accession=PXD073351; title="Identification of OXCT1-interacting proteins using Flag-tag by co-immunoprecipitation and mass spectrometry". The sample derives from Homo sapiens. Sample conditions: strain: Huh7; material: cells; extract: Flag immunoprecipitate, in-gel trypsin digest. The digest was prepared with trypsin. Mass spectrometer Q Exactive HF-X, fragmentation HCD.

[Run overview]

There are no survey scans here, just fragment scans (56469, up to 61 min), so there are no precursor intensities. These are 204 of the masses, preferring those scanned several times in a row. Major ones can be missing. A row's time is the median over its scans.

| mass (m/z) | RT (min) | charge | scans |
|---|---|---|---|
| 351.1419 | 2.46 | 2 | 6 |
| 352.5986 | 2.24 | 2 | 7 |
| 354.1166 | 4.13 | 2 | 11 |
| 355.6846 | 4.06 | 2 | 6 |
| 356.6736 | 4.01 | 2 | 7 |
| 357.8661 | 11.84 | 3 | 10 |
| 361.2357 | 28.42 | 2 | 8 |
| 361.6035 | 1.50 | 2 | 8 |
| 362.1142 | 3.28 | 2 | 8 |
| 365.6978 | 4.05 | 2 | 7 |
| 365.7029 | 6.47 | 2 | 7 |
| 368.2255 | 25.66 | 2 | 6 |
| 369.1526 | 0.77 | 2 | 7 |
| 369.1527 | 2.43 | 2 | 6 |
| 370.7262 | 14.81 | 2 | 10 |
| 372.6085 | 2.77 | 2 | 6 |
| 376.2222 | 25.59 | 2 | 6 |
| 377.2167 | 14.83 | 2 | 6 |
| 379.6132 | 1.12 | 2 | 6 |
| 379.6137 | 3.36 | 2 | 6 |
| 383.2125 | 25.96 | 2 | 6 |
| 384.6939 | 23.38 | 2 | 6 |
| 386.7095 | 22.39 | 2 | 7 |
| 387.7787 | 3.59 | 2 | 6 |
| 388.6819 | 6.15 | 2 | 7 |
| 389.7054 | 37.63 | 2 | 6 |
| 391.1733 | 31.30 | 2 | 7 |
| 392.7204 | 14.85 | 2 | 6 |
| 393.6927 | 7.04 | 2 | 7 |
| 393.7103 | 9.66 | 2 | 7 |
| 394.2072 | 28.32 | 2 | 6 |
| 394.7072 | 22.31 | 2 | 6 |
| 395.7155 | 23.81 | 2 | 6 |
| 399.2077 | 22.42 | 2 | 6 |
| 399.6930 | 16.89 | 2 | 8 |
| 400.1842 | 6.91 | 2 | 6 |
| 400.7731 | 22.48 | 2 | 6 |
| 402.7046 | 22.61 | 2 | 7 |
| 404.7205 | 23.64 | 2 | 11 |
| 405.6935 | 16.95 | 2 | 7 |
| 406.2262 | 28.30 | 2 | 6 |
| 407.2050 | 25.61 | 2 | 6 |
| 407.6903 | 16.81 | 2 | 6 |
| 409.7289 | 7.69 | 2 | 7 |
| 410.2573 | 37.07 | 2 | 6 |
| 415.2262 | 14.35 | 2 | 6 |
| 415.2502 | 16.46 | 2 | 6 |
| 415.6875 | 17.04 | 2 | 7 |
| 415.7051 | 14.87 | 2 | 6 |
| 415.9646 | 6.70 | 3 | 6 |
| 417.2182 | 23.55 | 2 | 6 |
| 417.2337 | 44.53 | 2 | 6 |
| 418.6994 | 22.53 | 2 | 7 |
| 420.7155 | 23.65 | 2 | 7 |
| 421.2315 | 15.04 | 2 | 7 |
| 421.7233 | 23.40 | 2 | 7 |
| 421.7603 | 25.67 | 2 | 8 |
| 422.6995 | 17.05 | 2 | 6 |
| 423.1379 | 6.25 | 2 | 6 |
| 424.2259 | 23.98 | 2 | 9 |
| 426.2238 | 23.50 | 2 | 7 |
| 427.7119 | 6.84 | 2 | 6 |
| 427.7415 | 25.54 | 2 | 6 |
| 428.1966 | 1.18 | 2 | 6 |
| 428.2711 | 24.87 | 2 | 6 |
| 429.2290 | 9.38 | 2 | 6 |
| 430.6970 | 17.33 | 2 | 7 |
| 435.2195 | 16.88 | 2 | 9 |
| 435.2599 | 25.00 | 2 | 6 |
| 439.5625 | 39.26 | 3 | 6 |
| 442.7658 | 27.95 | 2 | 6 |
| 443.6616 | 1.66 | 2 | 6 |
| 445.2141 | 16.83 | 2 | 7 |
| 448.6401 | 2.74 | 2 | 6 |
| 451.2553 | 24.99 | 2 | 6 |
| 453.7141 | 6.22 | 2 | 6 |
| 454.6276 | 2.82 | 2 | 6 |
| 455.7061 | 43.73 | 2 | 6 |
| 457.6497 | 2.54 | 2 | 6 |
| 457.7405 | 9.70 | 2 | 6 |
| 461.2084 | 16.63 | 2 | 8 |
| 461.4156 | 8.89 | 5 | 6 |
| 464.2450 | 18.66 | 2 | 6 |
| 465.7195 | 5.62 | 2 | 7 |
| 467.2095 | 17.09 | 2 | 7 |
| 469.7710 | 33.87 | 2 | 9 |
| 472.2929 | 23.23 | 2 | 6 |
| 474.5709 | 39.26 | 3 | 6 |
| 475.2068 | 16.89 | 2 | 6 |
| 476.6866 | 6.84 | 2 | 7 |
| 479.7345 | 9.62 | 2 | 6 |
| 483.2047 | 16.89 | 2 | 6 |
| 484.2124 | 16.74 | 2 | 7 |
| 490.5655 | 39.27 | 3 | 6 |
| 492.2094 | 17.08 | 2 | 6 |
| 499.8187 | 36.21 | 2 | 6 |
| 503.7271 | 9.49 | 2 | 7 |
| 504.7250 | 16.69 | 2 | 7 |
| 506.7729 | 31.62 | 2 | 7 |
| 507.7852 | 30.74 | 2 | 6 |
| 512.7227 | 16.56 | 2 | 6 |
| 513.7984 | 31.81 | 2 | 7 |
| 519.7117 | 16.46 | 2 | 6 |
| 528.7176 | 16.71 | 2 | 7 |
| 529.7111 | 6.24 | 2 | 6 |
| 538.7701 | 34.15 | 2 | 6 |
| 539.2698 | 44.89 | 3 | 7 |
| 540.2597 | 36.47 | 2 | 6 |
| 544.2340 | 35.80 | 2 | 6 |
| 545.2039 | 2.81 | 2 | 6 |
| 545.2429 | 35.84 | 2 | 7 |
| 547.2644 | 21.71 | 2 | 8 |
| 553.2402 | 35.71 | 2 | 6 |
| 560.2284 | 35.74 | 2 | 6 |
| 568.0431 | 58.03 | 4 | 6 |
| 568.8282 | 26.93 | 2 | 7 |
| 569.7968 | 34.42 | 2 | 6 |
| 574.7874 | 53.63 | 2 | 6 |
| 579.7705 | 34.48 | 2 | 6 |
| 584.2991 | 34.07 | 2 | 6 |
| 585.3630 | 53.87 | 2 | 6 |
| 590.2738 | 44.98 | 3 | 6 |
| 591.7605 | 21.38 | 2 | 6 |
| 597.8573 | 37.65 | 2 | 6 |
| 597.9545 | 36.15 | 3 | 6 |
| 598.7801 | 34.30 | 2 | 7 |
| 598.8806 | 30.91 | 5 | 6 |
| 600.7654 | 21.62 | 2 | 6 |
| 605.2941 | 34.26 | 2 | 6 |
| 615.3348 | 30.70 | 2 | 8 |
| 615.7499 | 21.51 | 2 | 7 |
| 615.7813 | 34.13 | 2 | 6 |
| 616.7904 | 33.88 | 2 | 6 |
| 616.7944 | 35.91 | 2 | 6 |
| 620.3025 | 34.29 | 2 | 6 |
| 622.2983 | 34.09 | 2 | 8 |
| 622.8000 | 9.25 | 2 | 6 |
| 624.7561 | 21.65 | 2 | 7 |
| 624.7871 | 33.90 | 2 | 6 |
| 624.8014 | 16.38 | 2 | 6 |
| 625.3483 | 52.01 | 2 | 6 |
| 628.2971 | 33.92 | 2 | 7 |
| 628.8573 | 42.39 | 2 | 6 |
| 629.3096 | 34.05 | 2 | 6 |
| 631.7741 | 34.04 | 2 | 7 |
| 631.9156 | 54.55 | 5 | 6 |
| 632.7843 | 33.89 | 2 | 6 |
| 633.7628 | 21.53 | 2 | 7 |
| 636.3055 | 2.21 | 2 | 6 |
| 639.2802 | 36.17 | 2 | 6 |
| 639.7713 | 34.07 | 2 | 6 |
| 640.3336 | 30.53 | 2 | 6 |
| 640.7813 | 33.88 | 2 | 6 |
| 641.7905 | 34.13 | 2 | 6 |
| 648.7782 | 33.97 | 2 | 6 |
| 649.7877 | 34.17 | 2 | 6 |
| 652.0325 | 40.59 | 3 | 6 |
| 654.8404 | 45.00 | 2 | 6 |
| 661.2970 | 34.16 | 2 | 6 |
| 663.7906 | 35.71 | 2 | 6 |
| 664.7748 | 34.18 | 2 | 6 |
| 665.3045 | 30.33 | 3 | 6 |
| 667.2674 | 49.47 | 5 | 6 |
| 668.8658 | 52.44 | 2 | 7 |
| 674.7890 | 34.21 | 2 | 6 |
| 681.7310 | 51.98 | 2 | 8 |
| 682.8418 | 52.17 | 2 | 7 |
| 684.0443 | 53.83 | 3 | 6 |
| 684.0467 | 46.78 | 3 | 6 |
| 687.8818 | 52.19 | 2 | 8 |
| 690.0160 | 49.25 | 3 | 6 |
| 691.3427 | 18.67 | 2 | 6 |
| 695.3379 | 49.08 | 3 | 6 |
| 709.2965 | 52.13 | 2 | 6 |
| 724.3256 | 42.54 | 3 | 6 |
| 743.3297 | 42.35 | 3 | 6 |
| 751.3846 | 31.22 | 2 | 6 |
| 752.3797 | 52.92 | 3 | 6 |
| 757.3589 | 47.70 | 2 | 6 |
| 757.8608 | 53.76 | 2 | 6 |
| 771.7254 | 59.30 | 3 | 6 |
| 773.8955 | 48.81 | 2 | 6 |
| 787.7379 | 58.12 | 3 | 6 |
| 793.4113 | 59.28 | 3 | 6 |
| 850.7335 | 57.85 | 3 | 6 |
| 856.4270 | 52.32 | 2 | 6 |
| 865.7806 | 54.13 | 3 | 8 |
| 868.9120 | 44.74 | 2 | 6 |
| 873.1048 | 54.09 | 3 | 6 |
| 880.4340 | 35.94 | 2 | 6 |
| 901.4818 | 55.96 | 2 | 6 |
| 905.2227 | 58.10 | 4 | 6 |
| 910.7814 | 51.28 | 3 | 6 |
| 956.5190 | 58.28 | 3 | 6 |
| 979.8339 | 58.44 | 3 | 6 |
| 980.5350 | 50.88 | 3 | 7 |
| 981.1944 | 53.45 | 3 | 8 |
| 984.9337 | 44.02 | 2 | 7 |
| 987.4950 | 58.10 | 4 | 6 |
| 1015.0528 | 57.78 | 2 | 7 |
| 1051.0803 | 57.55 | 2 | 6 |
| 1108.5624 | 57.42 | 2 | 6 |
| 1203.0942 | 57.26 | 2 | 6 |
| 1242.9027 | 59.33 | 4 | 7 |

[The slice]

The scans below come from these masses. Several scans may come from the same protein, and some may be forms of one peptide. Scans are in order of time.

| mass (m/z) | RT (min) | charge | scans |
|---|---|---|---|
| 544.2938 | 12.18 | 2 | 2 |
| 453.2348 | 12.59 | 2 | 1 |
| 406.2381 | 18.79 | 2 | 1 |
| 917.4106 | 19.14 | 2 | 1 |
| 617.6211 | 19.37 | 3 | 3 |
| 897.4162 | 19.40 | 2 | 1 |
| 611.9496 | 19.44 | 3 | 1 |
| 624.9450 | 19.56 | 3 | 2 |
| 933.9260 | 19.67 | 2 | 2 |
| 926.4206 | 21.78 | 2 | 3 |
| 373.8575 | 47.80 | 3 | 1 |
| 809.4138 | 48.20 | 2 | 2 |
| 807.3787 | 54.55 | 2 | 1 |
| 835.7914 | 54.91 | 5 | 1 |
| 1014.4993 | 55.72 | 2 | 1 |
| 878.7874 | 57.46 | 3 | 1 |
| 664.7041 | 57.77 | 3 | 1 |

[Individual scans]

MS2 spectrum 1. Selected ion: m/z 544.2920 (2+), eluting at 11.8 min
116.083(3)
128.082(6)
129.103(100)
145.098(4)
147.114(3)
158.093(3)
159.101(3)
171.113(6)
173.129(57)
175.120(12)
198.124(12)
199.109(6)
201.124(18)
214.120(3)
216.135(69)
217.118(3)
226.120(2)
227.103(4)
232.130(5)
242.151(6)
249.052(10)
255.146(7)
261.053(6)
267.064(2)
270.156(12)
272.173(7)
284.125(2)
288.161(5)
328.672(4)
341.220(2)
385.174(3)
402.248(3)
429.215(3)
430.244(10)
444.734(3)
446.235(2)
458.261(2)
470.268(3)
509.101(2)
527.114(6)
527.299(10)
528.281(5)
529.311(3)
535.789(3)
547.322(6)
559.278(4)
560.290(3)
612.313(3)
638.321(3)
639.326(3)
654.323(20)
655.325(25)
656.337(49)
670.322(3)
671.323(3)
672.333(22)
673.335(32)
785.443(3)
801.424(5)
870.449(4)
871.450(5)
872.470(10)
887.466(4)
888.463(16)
Matched peaks: 175.12 = y1, 272.17 = y2, 430.24 = y4, 559.28 = y5, 672.33 = y6, 887.47 = y8, 201.12 = b2, 288.16 = b3, 158.09 = y1-NH3, 255.15 = y2-NH3, 654.32 = y6-H2O, 173.13 = a2, 385.17 = int. EGTP
First choice: SISKP(+15.99)EGTPR (toss-up)

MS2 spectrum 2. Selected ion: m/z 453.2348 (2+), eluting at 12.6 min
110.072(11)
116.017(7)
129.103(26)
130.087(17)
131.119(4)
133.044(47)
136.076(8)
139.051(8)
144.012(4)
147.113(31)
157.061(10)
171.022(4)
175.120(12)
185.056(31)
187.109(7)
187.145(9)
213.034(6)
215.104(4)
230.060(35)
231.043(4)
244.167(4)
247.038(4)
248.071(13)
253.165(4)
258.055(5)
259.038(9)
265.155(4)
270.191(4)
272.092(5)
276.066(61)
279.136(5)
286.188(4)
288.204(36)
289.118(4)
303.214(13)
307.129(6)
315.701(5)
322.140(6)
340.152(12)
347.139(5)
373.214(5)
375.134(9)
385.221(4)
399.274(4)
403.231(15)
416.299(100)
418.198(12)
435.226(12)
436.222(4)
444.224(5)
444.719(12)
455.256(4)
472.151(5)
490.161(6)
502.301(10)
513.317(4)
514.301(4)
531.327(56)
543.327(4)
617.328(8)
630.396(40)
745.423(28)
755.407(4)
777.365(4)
Matched peaks: 147.11 = y1, 303.21 = y2, 416.30 = y3, 531.33 = y4, 630.40 = y5, 315.70 = y5²⁺, 745.42 = y6, 373.21 = y6²⁺, 276.07 = b2, 375.13 = b3, 490.16 = b4, 129.10 = y1-H2O, 130.09 = y1-NH3, 286.19 = y2-NH3, 399.27 = y3-NH3, 513.32 = y4-H2O, 514.30 = y4-NH3, 258.06 = b2-H2O, 472.15 = b4-H2O, 133.04 = a1, 248.07 = a2, 347.14 = a3, 444.22 = p-H2O²⁺, 444.72 = p-NH3²⁺, 187.11 = int. DV-CO, 215.10 = int. DV, 270.19 = int. IR, 385.22 = int. DIR
First choice: C(+57.02)DVDIRK (very likely)

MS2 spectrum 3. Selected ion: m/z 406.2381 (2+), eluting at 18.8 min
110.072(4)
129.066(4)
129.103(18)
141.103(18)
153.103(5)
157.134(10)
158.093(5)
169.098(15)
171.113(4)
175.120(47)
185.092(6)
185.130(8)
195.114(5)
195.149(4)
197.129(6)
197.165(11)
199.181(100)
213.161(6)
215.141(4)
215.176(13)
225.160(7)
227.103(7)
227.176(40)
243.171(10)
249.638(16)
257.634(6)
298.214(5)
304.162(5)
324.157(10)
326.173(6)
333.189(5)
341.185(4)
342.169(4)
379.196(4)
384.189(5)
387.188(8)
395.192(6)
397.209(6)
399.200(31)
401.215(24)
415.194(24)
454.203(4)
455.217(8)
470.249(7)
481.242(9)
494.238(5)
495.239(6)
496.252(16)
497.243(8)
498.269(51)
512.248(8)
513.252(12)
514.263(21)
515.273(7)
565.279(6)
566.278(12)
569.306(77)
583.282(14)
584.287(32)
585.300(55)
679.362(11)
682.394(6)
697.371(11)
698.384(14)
Matched peaks: 175.12 = y1, 304.16 = y2, 401.22 = y3, 514.26 = y4, 257.63 = y4²⁺, 585.30 = y5, 698.38 = y6, 227.18 = b2, 298.21 = b3, 158.09 = y1-NH3, 384.19 = y3-NH3, 496.25 = y4-H2O, 341.19 = y6-NH3²⁺, 199.18 = a2
First choice: IIAP(+15.99)PER (likely)

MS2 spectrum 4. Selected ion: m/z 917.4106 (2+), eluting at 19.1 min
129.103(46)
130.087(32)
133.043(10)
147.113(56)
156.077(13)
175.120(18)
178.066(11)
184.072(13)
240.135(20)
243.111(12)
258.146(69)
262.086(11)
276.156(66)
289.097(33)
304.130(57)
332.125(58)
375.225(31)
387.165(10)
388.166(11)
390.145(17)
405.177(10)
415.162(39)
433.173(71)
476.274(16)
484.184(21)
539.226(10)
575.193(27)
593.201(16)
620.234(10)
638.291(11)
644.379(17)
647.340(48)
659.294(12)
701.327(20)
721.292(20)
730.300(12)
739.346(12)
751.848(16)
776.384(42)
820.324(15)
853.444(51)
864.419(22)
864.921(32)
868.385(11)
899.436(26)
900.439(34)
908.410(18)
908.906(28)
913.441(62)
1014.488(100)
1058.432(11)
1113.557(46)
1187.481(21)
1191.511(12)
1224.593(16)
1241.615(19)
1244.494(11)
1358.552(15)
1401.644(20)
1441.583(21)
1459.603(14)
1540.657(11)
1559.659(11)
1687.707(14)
Matched peaks: 147.11 = y1, 276.16 = y2, 375.23 = y3, 476.27 = y4, 647.34 = y6, 776.38 = y7, 913.44 = y8, 1014.49 = y9, 1113.56 = y10, 1241.62 = y11, 1401.64 = y12, 701.33 = y12²⁺, 751.85 = y13²⁺, 332.13 = b3, 433.17 = b4, 593.20 = b5, 820.32 = b7, 1058.43 = b9, 1187.48 = b10, 1244.49 = b11, 1358.55 = b12, 1459.60 = b13, 730.30 = b13²⁺, 1687.71 = b15, 129.10 = y1-H2O, 130.09 = y1-NH3, 258.15 = y2-H2O, 1224.59 = y11-NH3, 415.16 = b4-H2O, 575.19 = b5-H2O, 1441.58 = b13-H2O, 721.29 = b13-H2O²⁺, 1540.66 = b14-H2O, 304.13 = a3, 405.18 = a4, 908.41 = p-H2O²⁺, 262.09 = int. TC(+57.02), 289.10 = int. C(+57.02)Q, 388.17 = int. C(+57.02)QV, 390.15 = int. TC(+57.02)Q, 133.04 = immonium C(cam), 908.91 = p-H2O²⁺ M+1
First choice: N(-17.03)SFTC(+57.02)QVTHEGNTVEK (toss-up)

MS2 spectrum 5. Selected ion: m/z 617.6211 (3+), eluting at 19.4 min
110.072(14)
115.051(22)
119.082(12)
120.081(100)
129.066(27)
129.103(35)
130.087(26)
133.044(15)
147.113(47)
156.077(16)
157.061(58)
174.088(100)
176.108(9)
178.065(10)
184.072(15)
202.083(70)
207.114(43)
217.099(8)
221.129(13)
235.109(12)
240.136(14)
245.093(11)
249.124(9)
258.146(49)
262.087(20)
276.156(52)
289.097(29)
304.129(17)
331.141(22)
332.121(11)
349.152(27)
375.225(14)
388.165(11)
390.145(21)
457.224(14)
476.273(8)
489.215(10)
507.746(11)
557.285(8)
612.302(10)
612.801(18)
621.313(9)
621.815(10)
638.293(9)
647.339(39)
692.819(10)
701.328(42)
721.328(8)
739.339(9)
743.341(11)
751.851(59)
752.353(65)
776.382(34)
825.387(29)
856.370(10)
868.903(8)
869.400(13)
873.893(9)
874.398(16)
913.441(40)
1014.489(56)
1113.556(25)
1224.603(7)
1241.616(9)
Matched peaks: 147.11 = y1, 276.16 = y2, 375.23 = y3, 476.27 = y4, 647.34 = y6, 776.38 = y7, 913.44 = y8, 457.22 = y8²⁺, 1014.49 = y9, 507.75 = y9²⁺, 1113.56 = y10, 557.29 = y10²⁺, 1241.62 = y11, 621.31 = y11²⁺, 701.33 = y12²⁺, 751.85 = y13²⁺, 825.39 = y14²⁺, 868.90 = y15²⁺, 202.08 = b2, 349.15 = b3, 129.10 = y1-H2O, 130.09 = y1-NH3, 258.15 = y2-H2O, 612.30 = y11-H2O²⁺, 612.80 = y11-NH3²⁺, 692.82 = y12-NH3²⁺, 743.34 = y13-NH3²⁺, 184.07 = b2-H2O, 331.14 = b3-H2O, 332.12 = b3-NH3, 174.09 = a2, 207.11 = int. SF-CO, 217.10 = int. SF-H2O, 221.13 = int. FT-CO, 235.11 = int. SF, 249.12 = int. FT, 262.09 = int. TC(+57.02), 289.10 = int. C(+57.02)Q, 388.17 = int. C(+57.02)QV, 390.15 = int. TC(+57.02)Q, 489.22 = int. TC(+57.02)QV, 110.07 = immonium H, 120.08 = immonium F, 133.04 = immonium C(cam), 621.82 = y11²⁺ M+1, 752.35 = y13²⁺ M+1, 869.40 = y15²⁺ M+1
First choice: NSFTC(+57.02)QVTHEGNTVEK (near certain)

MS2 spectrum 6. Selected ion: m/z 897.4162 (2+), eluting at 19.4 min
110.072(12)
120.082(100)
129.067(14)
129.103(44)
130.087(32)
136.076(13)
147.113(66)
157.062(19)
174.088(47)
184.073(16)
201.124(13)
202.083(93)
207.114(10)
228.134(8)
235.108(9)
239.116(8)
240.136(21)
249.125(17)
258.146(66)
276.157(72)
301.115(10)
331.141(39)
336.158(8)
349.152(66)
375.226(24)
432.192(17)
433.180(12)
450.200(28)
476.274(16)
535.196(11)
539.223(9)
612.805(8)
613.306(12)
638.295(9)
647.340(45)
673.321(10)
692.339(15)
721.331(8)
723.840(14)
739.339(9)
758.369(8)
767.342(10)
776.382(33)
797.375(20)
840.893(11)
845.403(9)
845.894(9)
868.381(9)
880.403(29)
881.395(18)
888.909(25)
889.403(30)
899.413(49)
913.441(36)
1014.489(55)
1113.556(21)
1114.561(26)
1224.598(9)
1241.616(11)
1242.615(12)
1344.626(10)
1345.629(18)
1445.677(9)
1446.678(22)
Relative to scan 5, this peptide measures about 57.02 Da lighter. Shared peaks include scan 5's y3, y4, y6, y7, y8, y9, y10 and y11.
Matched peaks: 147.11 = y1, 276.16 = y2, 375.23 = y3, 476.27 = y4, 647.34 = y6, 776.38 = y7, 913.44 = y8, 1014.49 = y9, 1113.56 = y10, 1241.62 = y11, 1344.63 = y12, 1445.68 = y13, 202.08 = b2, 349.15 = b3, 450.20 = b4, 129.10 = y1-H2O, 130.09 = y1-NH3, 258.15 = y2-H2O, 758.37 = y7-H2O, 1224.60 = y11-NH3, 612.81 = y11-NH3²⁺, 184.07 = b2-H2O, 331.14 = b3-H2O, 432.19 = b4-H2O, 535.20 = b5-H2O, 174.09 = a2, 201.12 = int. VT, 207.11 = int. SF-CO, 228.13 = int. QV, 235.11 = int. SF, 239.12 = int. TH, 249.13 = int. FT, 301.12 = int. EGN, 336.16 = int. SFT, 110.07 = immonium H, 120.08 = immonium F, 613.31 = y11-NH3²⁺ M+1, 1114.56 = y10 M+1, 1242.62 = y11 M+1
First choice: NSFTCQVTHEGNTVEK (near certain)

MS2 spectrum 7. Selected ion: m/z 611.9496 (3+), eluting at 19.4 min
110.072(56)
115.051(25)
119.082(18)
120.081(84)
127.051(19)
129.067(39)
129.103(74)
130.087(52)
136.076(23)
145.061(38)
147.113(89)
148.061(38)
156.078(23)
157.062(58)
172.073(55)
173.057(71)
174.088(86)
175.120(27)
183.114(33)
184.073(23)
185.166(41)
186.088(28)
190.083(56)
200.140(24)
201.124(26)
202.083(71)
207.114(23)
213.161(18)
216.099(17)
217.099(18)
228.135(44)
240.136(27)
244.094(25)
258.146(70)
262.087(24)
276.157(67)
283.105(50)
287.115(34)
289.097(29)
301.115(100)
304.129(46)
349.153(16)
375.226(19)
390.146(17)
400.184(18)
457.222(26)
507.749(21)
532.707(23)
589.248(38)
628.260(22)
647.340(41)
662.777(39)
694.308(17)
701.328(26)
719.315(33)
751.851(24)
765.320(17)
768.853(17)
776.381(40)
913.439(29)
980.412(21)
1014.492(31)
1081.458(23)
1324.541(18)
Matched peaks: none
First choice: not identified

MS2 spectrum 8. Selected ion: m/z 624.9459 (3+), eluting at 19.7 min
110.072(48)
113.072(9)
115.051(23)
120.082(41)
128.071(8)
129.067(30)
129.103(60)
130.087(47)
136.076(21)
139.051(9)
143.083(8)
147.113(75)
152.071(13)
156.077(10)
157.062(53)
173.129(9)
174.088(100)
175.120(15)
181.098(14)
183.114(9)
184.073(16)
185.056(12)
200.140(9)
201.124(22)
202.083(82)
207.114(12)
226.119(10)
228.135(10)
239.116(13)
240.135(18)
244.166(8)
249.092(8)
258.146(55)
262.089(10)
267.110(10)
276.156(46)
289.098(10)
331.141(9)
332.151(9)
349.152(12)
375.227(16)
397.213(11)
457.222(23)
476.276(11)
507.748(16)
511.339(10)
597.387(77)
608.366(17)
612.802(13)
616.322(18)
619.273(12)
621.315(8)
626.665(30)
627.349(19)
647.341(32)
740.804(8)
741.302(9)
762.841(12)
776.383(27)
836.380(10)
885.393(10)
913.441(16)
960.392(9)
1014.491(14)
Matched peaks: none
First choice: none found

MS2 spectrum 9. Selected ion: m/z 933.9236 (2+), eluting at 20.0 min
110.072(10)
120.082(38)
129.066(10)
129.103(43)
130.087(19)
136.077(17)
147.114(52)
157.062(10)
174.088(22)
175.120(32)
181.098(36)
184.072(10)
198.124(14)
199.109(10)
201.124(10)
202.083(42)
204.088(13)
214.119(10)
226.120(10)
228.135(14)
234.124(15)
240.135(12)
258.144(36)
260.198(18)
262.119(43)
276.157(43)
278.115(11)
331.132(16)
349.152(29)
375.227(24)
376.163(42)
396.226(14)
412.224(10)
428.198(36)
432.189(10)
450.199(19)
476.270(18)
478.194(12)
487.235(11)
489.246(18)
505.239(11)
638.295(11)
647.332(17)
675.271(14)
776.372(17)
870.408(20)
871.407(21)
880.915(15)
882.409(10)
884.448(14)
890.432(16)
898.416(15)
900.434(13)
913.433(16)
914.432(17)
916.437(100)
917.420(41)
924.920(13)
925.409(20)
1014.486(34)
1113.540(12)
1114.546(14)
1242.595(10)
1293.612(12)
Matched peaks: none
First choice: not identified

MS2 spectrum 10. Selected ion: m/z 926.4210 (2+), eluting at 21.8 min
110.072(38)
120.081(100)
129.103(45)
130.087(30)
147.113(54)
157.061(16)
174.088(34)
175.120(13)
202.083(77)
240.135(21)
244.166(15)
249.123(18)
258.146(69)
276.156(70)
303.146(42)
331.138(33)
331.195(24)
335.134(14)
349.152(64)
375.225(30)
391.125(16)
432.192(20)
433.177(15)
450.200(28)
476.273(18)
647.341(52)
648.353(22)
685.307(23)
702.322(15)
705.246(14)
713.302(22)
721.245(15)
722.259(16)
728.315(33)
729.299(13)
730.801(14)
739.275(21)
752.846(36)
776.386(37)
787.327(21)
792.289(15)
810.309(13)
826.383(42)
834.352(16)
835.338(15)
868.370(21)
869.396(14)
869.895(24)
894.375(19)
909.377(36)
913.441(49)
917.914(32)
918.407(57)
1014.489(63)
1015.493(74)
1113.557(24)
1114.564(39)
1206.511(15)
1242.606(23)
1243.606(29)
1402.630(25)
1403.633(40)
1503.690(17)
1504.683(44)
Compared with scan 5, this peptide measures about 0.99 Da heavier. The peaks in common include scan 5's y2, y3, y4, y6, y7, y8, y9 and y10. Shifted by that mass, divided by the ion's charge: that scan's y11 to 1242.61, y15²⁺ to 869.40.
Matched peaks: 147.11 = y1, 276.16 = y2, 375.23 = y3, 476.27 = y4, 647.34 = y6, 776.39 = y7, 913.44 = y8, 1014.49 = y9, 1113.56 = y10, 1242.61 = y11, 1402.63 = y12, 1503.69 = y13, 869.40 = y15²⁺, 202.08 = b2, 349.15 = b3, 450.20 = b4, 739.28 = b6, 129.10 = y1-H2O, 130.09 = y1-NH3, 258.15 = y2-H2O, 331.14 = b3-H2O, 432.19 = b4-H2O, 433.18 = b4-NH3, 730.80 = b13-NH3²⁺, 174.09 = a2, 249.12 = int. FT, 110.07 = immonium H, 120.08 = immonium F, 869.90 = y15²⁺ M+1, 1015.49 = y9 M+1, 1243.61 = y11 M+1, 1403.63 = y12 M+1
First choice: NSFTC(+57.02)Q(+0.98)VTHEGNTVEK (near certain)

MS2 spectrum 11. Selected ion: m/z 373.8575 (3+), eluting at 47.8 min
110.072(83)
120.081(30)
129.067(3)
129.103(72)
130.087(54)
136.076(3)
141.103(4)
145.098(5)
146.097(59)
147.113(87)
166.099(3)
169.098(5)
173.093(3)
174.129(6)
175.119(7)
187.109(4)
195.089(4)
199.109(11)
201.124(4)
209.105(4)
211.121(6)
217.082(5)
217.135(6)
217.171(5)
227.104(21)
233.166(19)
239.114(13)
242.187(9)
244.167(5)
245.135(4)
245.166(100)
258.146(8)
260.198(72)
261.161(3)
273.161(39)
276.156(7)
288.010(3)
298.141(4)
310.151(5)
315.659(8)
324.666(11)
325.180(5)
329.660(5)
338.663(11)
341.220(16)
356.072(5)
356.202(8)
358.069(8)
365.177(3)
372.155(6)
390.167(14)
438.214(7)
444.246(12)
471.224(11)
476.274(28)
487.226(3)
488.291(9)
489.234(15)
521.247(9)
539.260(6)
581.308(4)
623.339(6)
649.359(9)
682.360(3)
Matched peaks: 147.11 = y1, 276.16 = y2, 187.11 = y3²⁺, 444.25 = y4, 581.31 = y5, 682.36 = y6, 239.11 = b2, 310.15 = b3, 438.21 = b4, 539.26 = b5, 338.66 = b6²⁺, 487.23 = b9²⁺, 129.10 = y1-H2O, 130.09 = y1-NH3, 258.15 = y2-H2O, 521.25 = b5-H2O, 329.66 = b6-H2O²⁺, 365.18 = b7-H2O²⁺, 211.12 = a2, 298.14 = int. APE, 110.07 = immonium H
First choice: HTAQTHAPEK (near certain)

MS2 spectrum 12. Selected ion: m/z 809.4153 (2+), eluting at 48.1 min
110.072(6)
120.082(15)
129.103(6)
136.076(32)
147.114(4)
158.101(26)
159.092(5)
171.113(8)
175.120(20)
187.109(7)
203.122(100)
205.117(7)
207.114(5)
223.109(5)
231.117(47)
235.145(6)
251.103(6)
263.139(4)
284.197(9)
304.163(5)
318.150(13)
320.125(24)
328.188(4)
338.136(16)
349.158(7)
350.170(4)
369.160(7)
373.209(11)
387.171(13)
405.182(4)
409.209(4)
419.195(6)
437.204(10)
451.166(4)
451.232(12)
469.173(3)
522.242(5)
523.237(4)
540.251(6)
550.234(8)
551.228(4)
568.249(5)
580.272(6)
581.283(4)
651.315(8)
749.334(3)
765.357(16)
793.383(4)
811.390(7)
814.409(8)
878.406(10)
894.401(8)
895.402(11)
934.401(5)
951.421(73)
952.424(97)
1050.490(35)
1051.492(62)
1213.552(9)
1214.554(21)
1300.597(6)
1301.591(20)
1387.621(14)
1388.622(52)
Matched peaks: 175.12 = y1, 765.36 = y7, 878.41 = y8, 171.11 = b2, 284.20 = b3
First choice: AVLVDLEP(+15.99)GTMDSVR (long shot)

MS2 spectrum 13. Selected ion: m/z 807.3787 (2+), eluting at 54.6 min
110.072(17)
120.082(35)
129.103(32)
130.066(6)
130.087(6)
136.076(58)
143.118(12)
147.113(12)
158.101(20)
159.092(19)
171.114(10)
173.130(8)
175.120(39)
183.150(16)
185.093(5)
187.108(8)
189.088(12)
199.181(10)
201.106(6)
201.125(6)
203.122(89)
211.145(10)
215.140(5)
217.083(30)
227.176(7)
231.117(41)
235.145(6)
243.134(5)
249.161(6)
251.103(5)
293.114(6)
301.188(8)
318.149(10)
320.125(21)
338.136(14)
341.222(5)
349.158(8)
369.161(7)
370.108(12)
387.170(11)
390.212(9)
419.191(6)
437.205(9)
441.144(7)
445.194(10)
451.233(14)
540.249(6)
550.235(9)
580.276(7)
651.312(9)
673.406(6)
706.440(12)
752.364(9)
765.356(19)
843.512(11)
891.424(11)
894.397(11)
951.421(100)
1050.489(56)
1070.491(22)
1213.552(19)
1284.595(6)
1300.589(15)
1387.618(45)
Matched peaks: 175.12 = y1, 752.36 = y6, 1070.49 = y9, 1284.60 = y11, 217.08 = b2, 445.19 = b4, 189.09 = a2, 120.08 = immonium F
First choice: SELDVGNFAEEFTR (very likely)

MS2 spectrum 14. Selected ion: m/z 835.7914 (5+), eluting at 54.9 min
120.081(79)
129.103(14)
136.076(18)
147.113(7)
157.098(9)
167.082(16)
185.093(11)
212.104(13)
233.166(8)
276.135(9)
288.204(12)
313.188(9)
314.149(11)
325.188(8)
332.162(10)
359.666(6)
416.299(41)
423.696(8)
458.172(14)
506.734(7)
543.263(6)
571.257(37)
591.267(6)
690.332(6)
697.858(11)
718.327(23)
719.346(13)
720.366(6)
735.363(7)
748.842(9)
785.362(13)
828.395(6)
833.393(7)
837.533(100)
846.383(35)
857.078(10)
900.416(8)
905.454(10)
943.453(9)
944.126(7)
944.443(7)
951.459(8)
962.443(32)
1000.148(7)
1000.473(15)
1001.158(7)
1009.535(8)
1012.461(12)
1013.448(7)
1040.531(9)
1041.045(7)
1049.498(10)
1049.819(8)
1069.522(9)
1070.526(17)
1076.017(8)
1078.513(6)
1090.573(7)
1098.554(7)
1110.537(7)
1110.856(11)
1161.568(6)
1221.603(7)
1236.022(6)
Matched peaks: 147.11 = y1, 416.30 = y3, 905.45 = y7, 1090.57 = y8, 1221.60 = y9, 1076.02 = y17²⁺, 962.44 = y24³⁺, 1000.15 = y25³⁺, 458.17 = b4, 571.26 = b5, 718.33 = b6, 846.38 = b7, 129.10 = y1-H2O, 1012.46 = b9-H2O, 1013.45 = b9-NH3, 543.26 = a5, 690.33 = a6, 157.10 = int. PS-CO, 167.08 = int. PS-H2O, 185.09 = int. PS, 276.14 = int. FQ, 314.15 = int. PSF-H2O, 332.16 = int. PSF, 120.08 = immonium F
First choice: C(+57.02)PEALFQPSFLGMESC(+57.02)GIHETTFNSIMK(+57.02)C(+57.02)DVDIRK (toss-up)

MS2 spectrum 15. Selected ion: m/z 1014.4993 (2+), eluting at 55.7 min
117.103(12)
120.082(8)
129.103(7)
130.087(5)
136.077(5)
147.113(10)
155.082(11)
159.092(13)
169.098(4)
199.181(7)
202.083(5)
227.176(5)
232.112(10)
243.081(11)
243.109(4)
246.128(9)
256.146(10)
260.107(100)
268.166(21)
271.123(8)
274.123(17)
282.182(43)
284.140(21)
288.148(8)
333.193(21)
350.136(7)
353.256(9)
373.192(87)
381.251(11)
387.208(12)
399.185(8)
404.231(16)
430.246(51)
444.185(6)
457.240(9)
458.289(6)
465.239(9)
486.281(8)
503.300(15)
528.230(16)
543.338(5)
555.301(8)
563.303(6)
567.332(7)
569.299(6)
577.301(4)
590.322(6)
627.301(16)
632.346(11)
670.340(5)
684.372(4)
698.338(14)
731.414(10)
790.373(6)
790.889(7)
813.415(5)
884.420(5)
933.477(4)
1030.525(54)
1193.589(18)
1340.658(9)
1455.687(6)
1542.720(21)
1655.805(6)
Matched peaks: 147.11 = y1, 333.19 = y2, 404.23 = y3, 503.30 = y4, 632.35 = y5, 731.41 = y6, 933.48 = y8, 1030.53 = y9, 1193.59 = y10, 1340.66 = y11, 1455.69 = y12, 1542.72 = y13, 1655.81 = y14, 260.11 = b2, 373.19 = b3, 486.28 = b4, 129.10 = y1-H2O, 130.09 = y1-NH3, 387.21 = y3-NH3, 555.30 = b5-H2O, 232.11 = a2, 199.18 = int. LI-CO, 227.18 = int. LI, 246.13 = int. C(+57.02)L-CO, 274.12 = int. C(+57.02)L, 350.14 = int. SDF, 528.23 = int. PSDVE, 627.30 = int. PSDVEV, 120.08 = immonium F, 136.08 = immonium Y, 159.09 = immonium W
First choice: VC(+57.02)LISDFYPSDVEVAWK (near certain)

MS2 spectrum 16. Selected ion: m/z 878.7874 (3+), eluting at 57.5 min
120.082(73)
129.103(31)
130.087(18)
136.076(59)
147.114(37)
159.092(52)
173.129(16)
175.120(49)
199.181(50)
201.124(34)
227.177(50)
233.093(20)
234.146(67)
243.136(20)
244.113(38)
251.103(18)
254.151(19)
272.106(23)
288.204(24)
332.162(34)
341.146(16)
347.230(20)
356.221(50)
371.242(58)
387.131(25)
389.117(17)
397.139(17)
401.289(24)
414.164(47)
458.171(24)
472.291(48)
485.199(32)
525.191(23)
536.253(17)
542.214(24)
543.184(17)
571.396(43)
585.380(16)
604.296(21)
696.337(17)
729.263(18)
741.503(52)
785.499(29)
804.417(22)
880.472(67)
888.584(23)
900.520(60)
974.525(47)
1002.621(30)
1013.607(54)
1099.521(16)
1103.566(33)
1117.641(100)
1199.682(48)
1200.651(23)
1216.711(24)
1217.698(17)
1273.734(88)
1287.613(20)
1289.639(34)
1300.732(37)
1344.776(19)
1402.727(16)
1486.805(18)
Matched peaks: 147.11 = y1, 234.15 = y2, 347.23 = y3, 696.34 = y5, 1099.52 = y8, 1287.61 = y10, 251.10 = b2, 536.25 = b4, 129.10 = y1-H2O, 130.09 = y1-NH3, 233.09 = b2-H2O, 332.16 = b3-H2O, 120.08 = immonium F, 136.08 = immonium Y, 159.09 = immonium W
First choice: YSVWIGGSILASLSTFQQM(+31.99)WISK (long shot); else YSVWIGGSILASLSTFQQMW(+31.99)ISK (long shot)
The peaks do not settle the modification site.

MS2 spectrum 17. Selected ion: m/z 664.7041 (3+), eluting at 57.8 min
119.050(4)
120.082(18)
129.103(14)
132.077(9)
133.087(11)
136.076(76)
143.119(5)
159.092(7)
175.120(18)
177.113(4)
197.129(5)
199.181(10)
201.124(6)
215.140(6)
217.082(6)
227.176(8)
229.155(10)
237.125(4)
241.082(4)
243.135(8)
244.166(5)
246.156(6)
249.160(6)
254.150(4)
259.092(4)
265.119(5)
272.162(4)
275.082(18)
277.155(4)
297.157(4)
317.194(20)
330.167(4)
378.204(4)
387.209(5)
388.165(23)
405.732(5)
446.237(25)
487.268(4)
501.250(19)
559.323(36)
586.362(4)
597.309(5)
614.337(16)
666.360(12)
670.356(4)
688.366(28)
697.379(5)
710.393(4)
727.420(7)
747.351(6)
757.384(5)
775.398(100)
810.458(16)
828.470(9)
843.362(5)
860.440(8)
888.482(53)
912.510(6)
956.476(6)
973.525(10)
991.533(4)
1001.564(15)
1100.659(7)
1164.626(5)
Matched peaks: 175.12 = y1, 246.16 = y2, 317.19 = y3, 446.24 = y4, 559.32 = y5, 688.37 = y6, 775.40 = y7, 888.48 = y8, 1001.56 = y9, 1164.63 = y10, 275.08 = b2, 388.17 = b3, 501.25 = b4, 614.34 = b5, 727.42 = b6, 828.47 = b7, 991.53 = b8, 670.36 = y6-H2O, 757.38 = y7-H2O, 597.31 = b5-NH3, 710.39 = b6-NH3, 810.46 = b7-H2O, 973.53 = b8-H2O, 197.13 = int. LT-H2O, 199.18 = int. LL-CO, 201.12 = int. IS, 215.14 = int. LT, 217.08 = int. SE, 227.18 = int. LL, 237.13 = int. TY-CO, 243.14 = int. EL, 249.16 = int. YL-CO, 265.12 = int. TY, 277.16 = int. YL, 330.17 = int. ISE, 378.20 = int. LTY, 387.21 = int. C(+57.02)LL, 136.08 = immonium Y
First choice: NC(+57.02)LLLLTYLISELEAAR (near certain)

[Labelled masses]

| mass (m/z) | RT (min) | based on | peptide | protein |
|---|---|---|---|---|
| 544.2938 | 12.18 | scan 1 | SISKP(+15.99)EGTPR (uncertain) | - |
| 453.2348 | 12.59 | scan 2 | C(+57.02)DVDIRK | ACTG1 (or a close relative) |
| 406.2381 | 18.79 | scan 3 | IIAP(+15.99)PER (uncertain) | ACTG1 (or a close relative), if the peptide is right |
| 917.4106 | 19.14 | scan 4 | N(-17.03)SFTC(+57.02)QVTHEGNTVEK (uncertain) | - |
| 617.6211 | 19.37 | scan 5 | NSFTC(+57.02)QVTHEGNTVEK | - |
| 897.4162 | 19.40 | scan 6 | NSFTCQVTHEGNTVEK | - |
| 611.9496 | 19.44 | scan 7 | unlabelled | - |
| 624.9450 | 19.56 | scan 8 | unlabelled | - |
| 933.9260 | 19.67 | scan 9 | unlabelled | - |
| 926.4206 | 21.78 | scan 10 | NSFTC(+57.02)Q(+0.98)VTHEGNTVEK | - |
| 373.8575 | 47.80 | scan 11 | HTAQTHAPEK | - |
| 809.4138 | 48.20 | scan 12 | AVLVDLEP(+15.99)GTMDSVR (only a guess) | TUBB4B (or a close relative), if the peptide is right |
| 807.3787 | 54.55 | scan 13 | SELDVGNFAEEFTR | RPS6KA4 |
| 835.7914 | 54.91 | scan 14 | C(+57.02)PEALFQPSFLGMESC(+57.02)GIHETTFNSIMK(+57.02)C(+57.02)DVDIRK (only a guess) | ACTG1 (or a close relative), if the peptide is right |
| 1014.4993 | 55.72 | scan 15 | VC(+57.02)LISDFYPSDVEVAWK | - |
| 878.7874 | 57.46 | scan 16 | YSVWIGGSILASLSTFQQM(+31.99)WISK (only a guess) | ACTG1 (or a close relative), if the peptide is right |
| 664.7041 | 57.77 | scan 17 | NC(+57.02)LLLLTYLISELEAAR | FAM98A |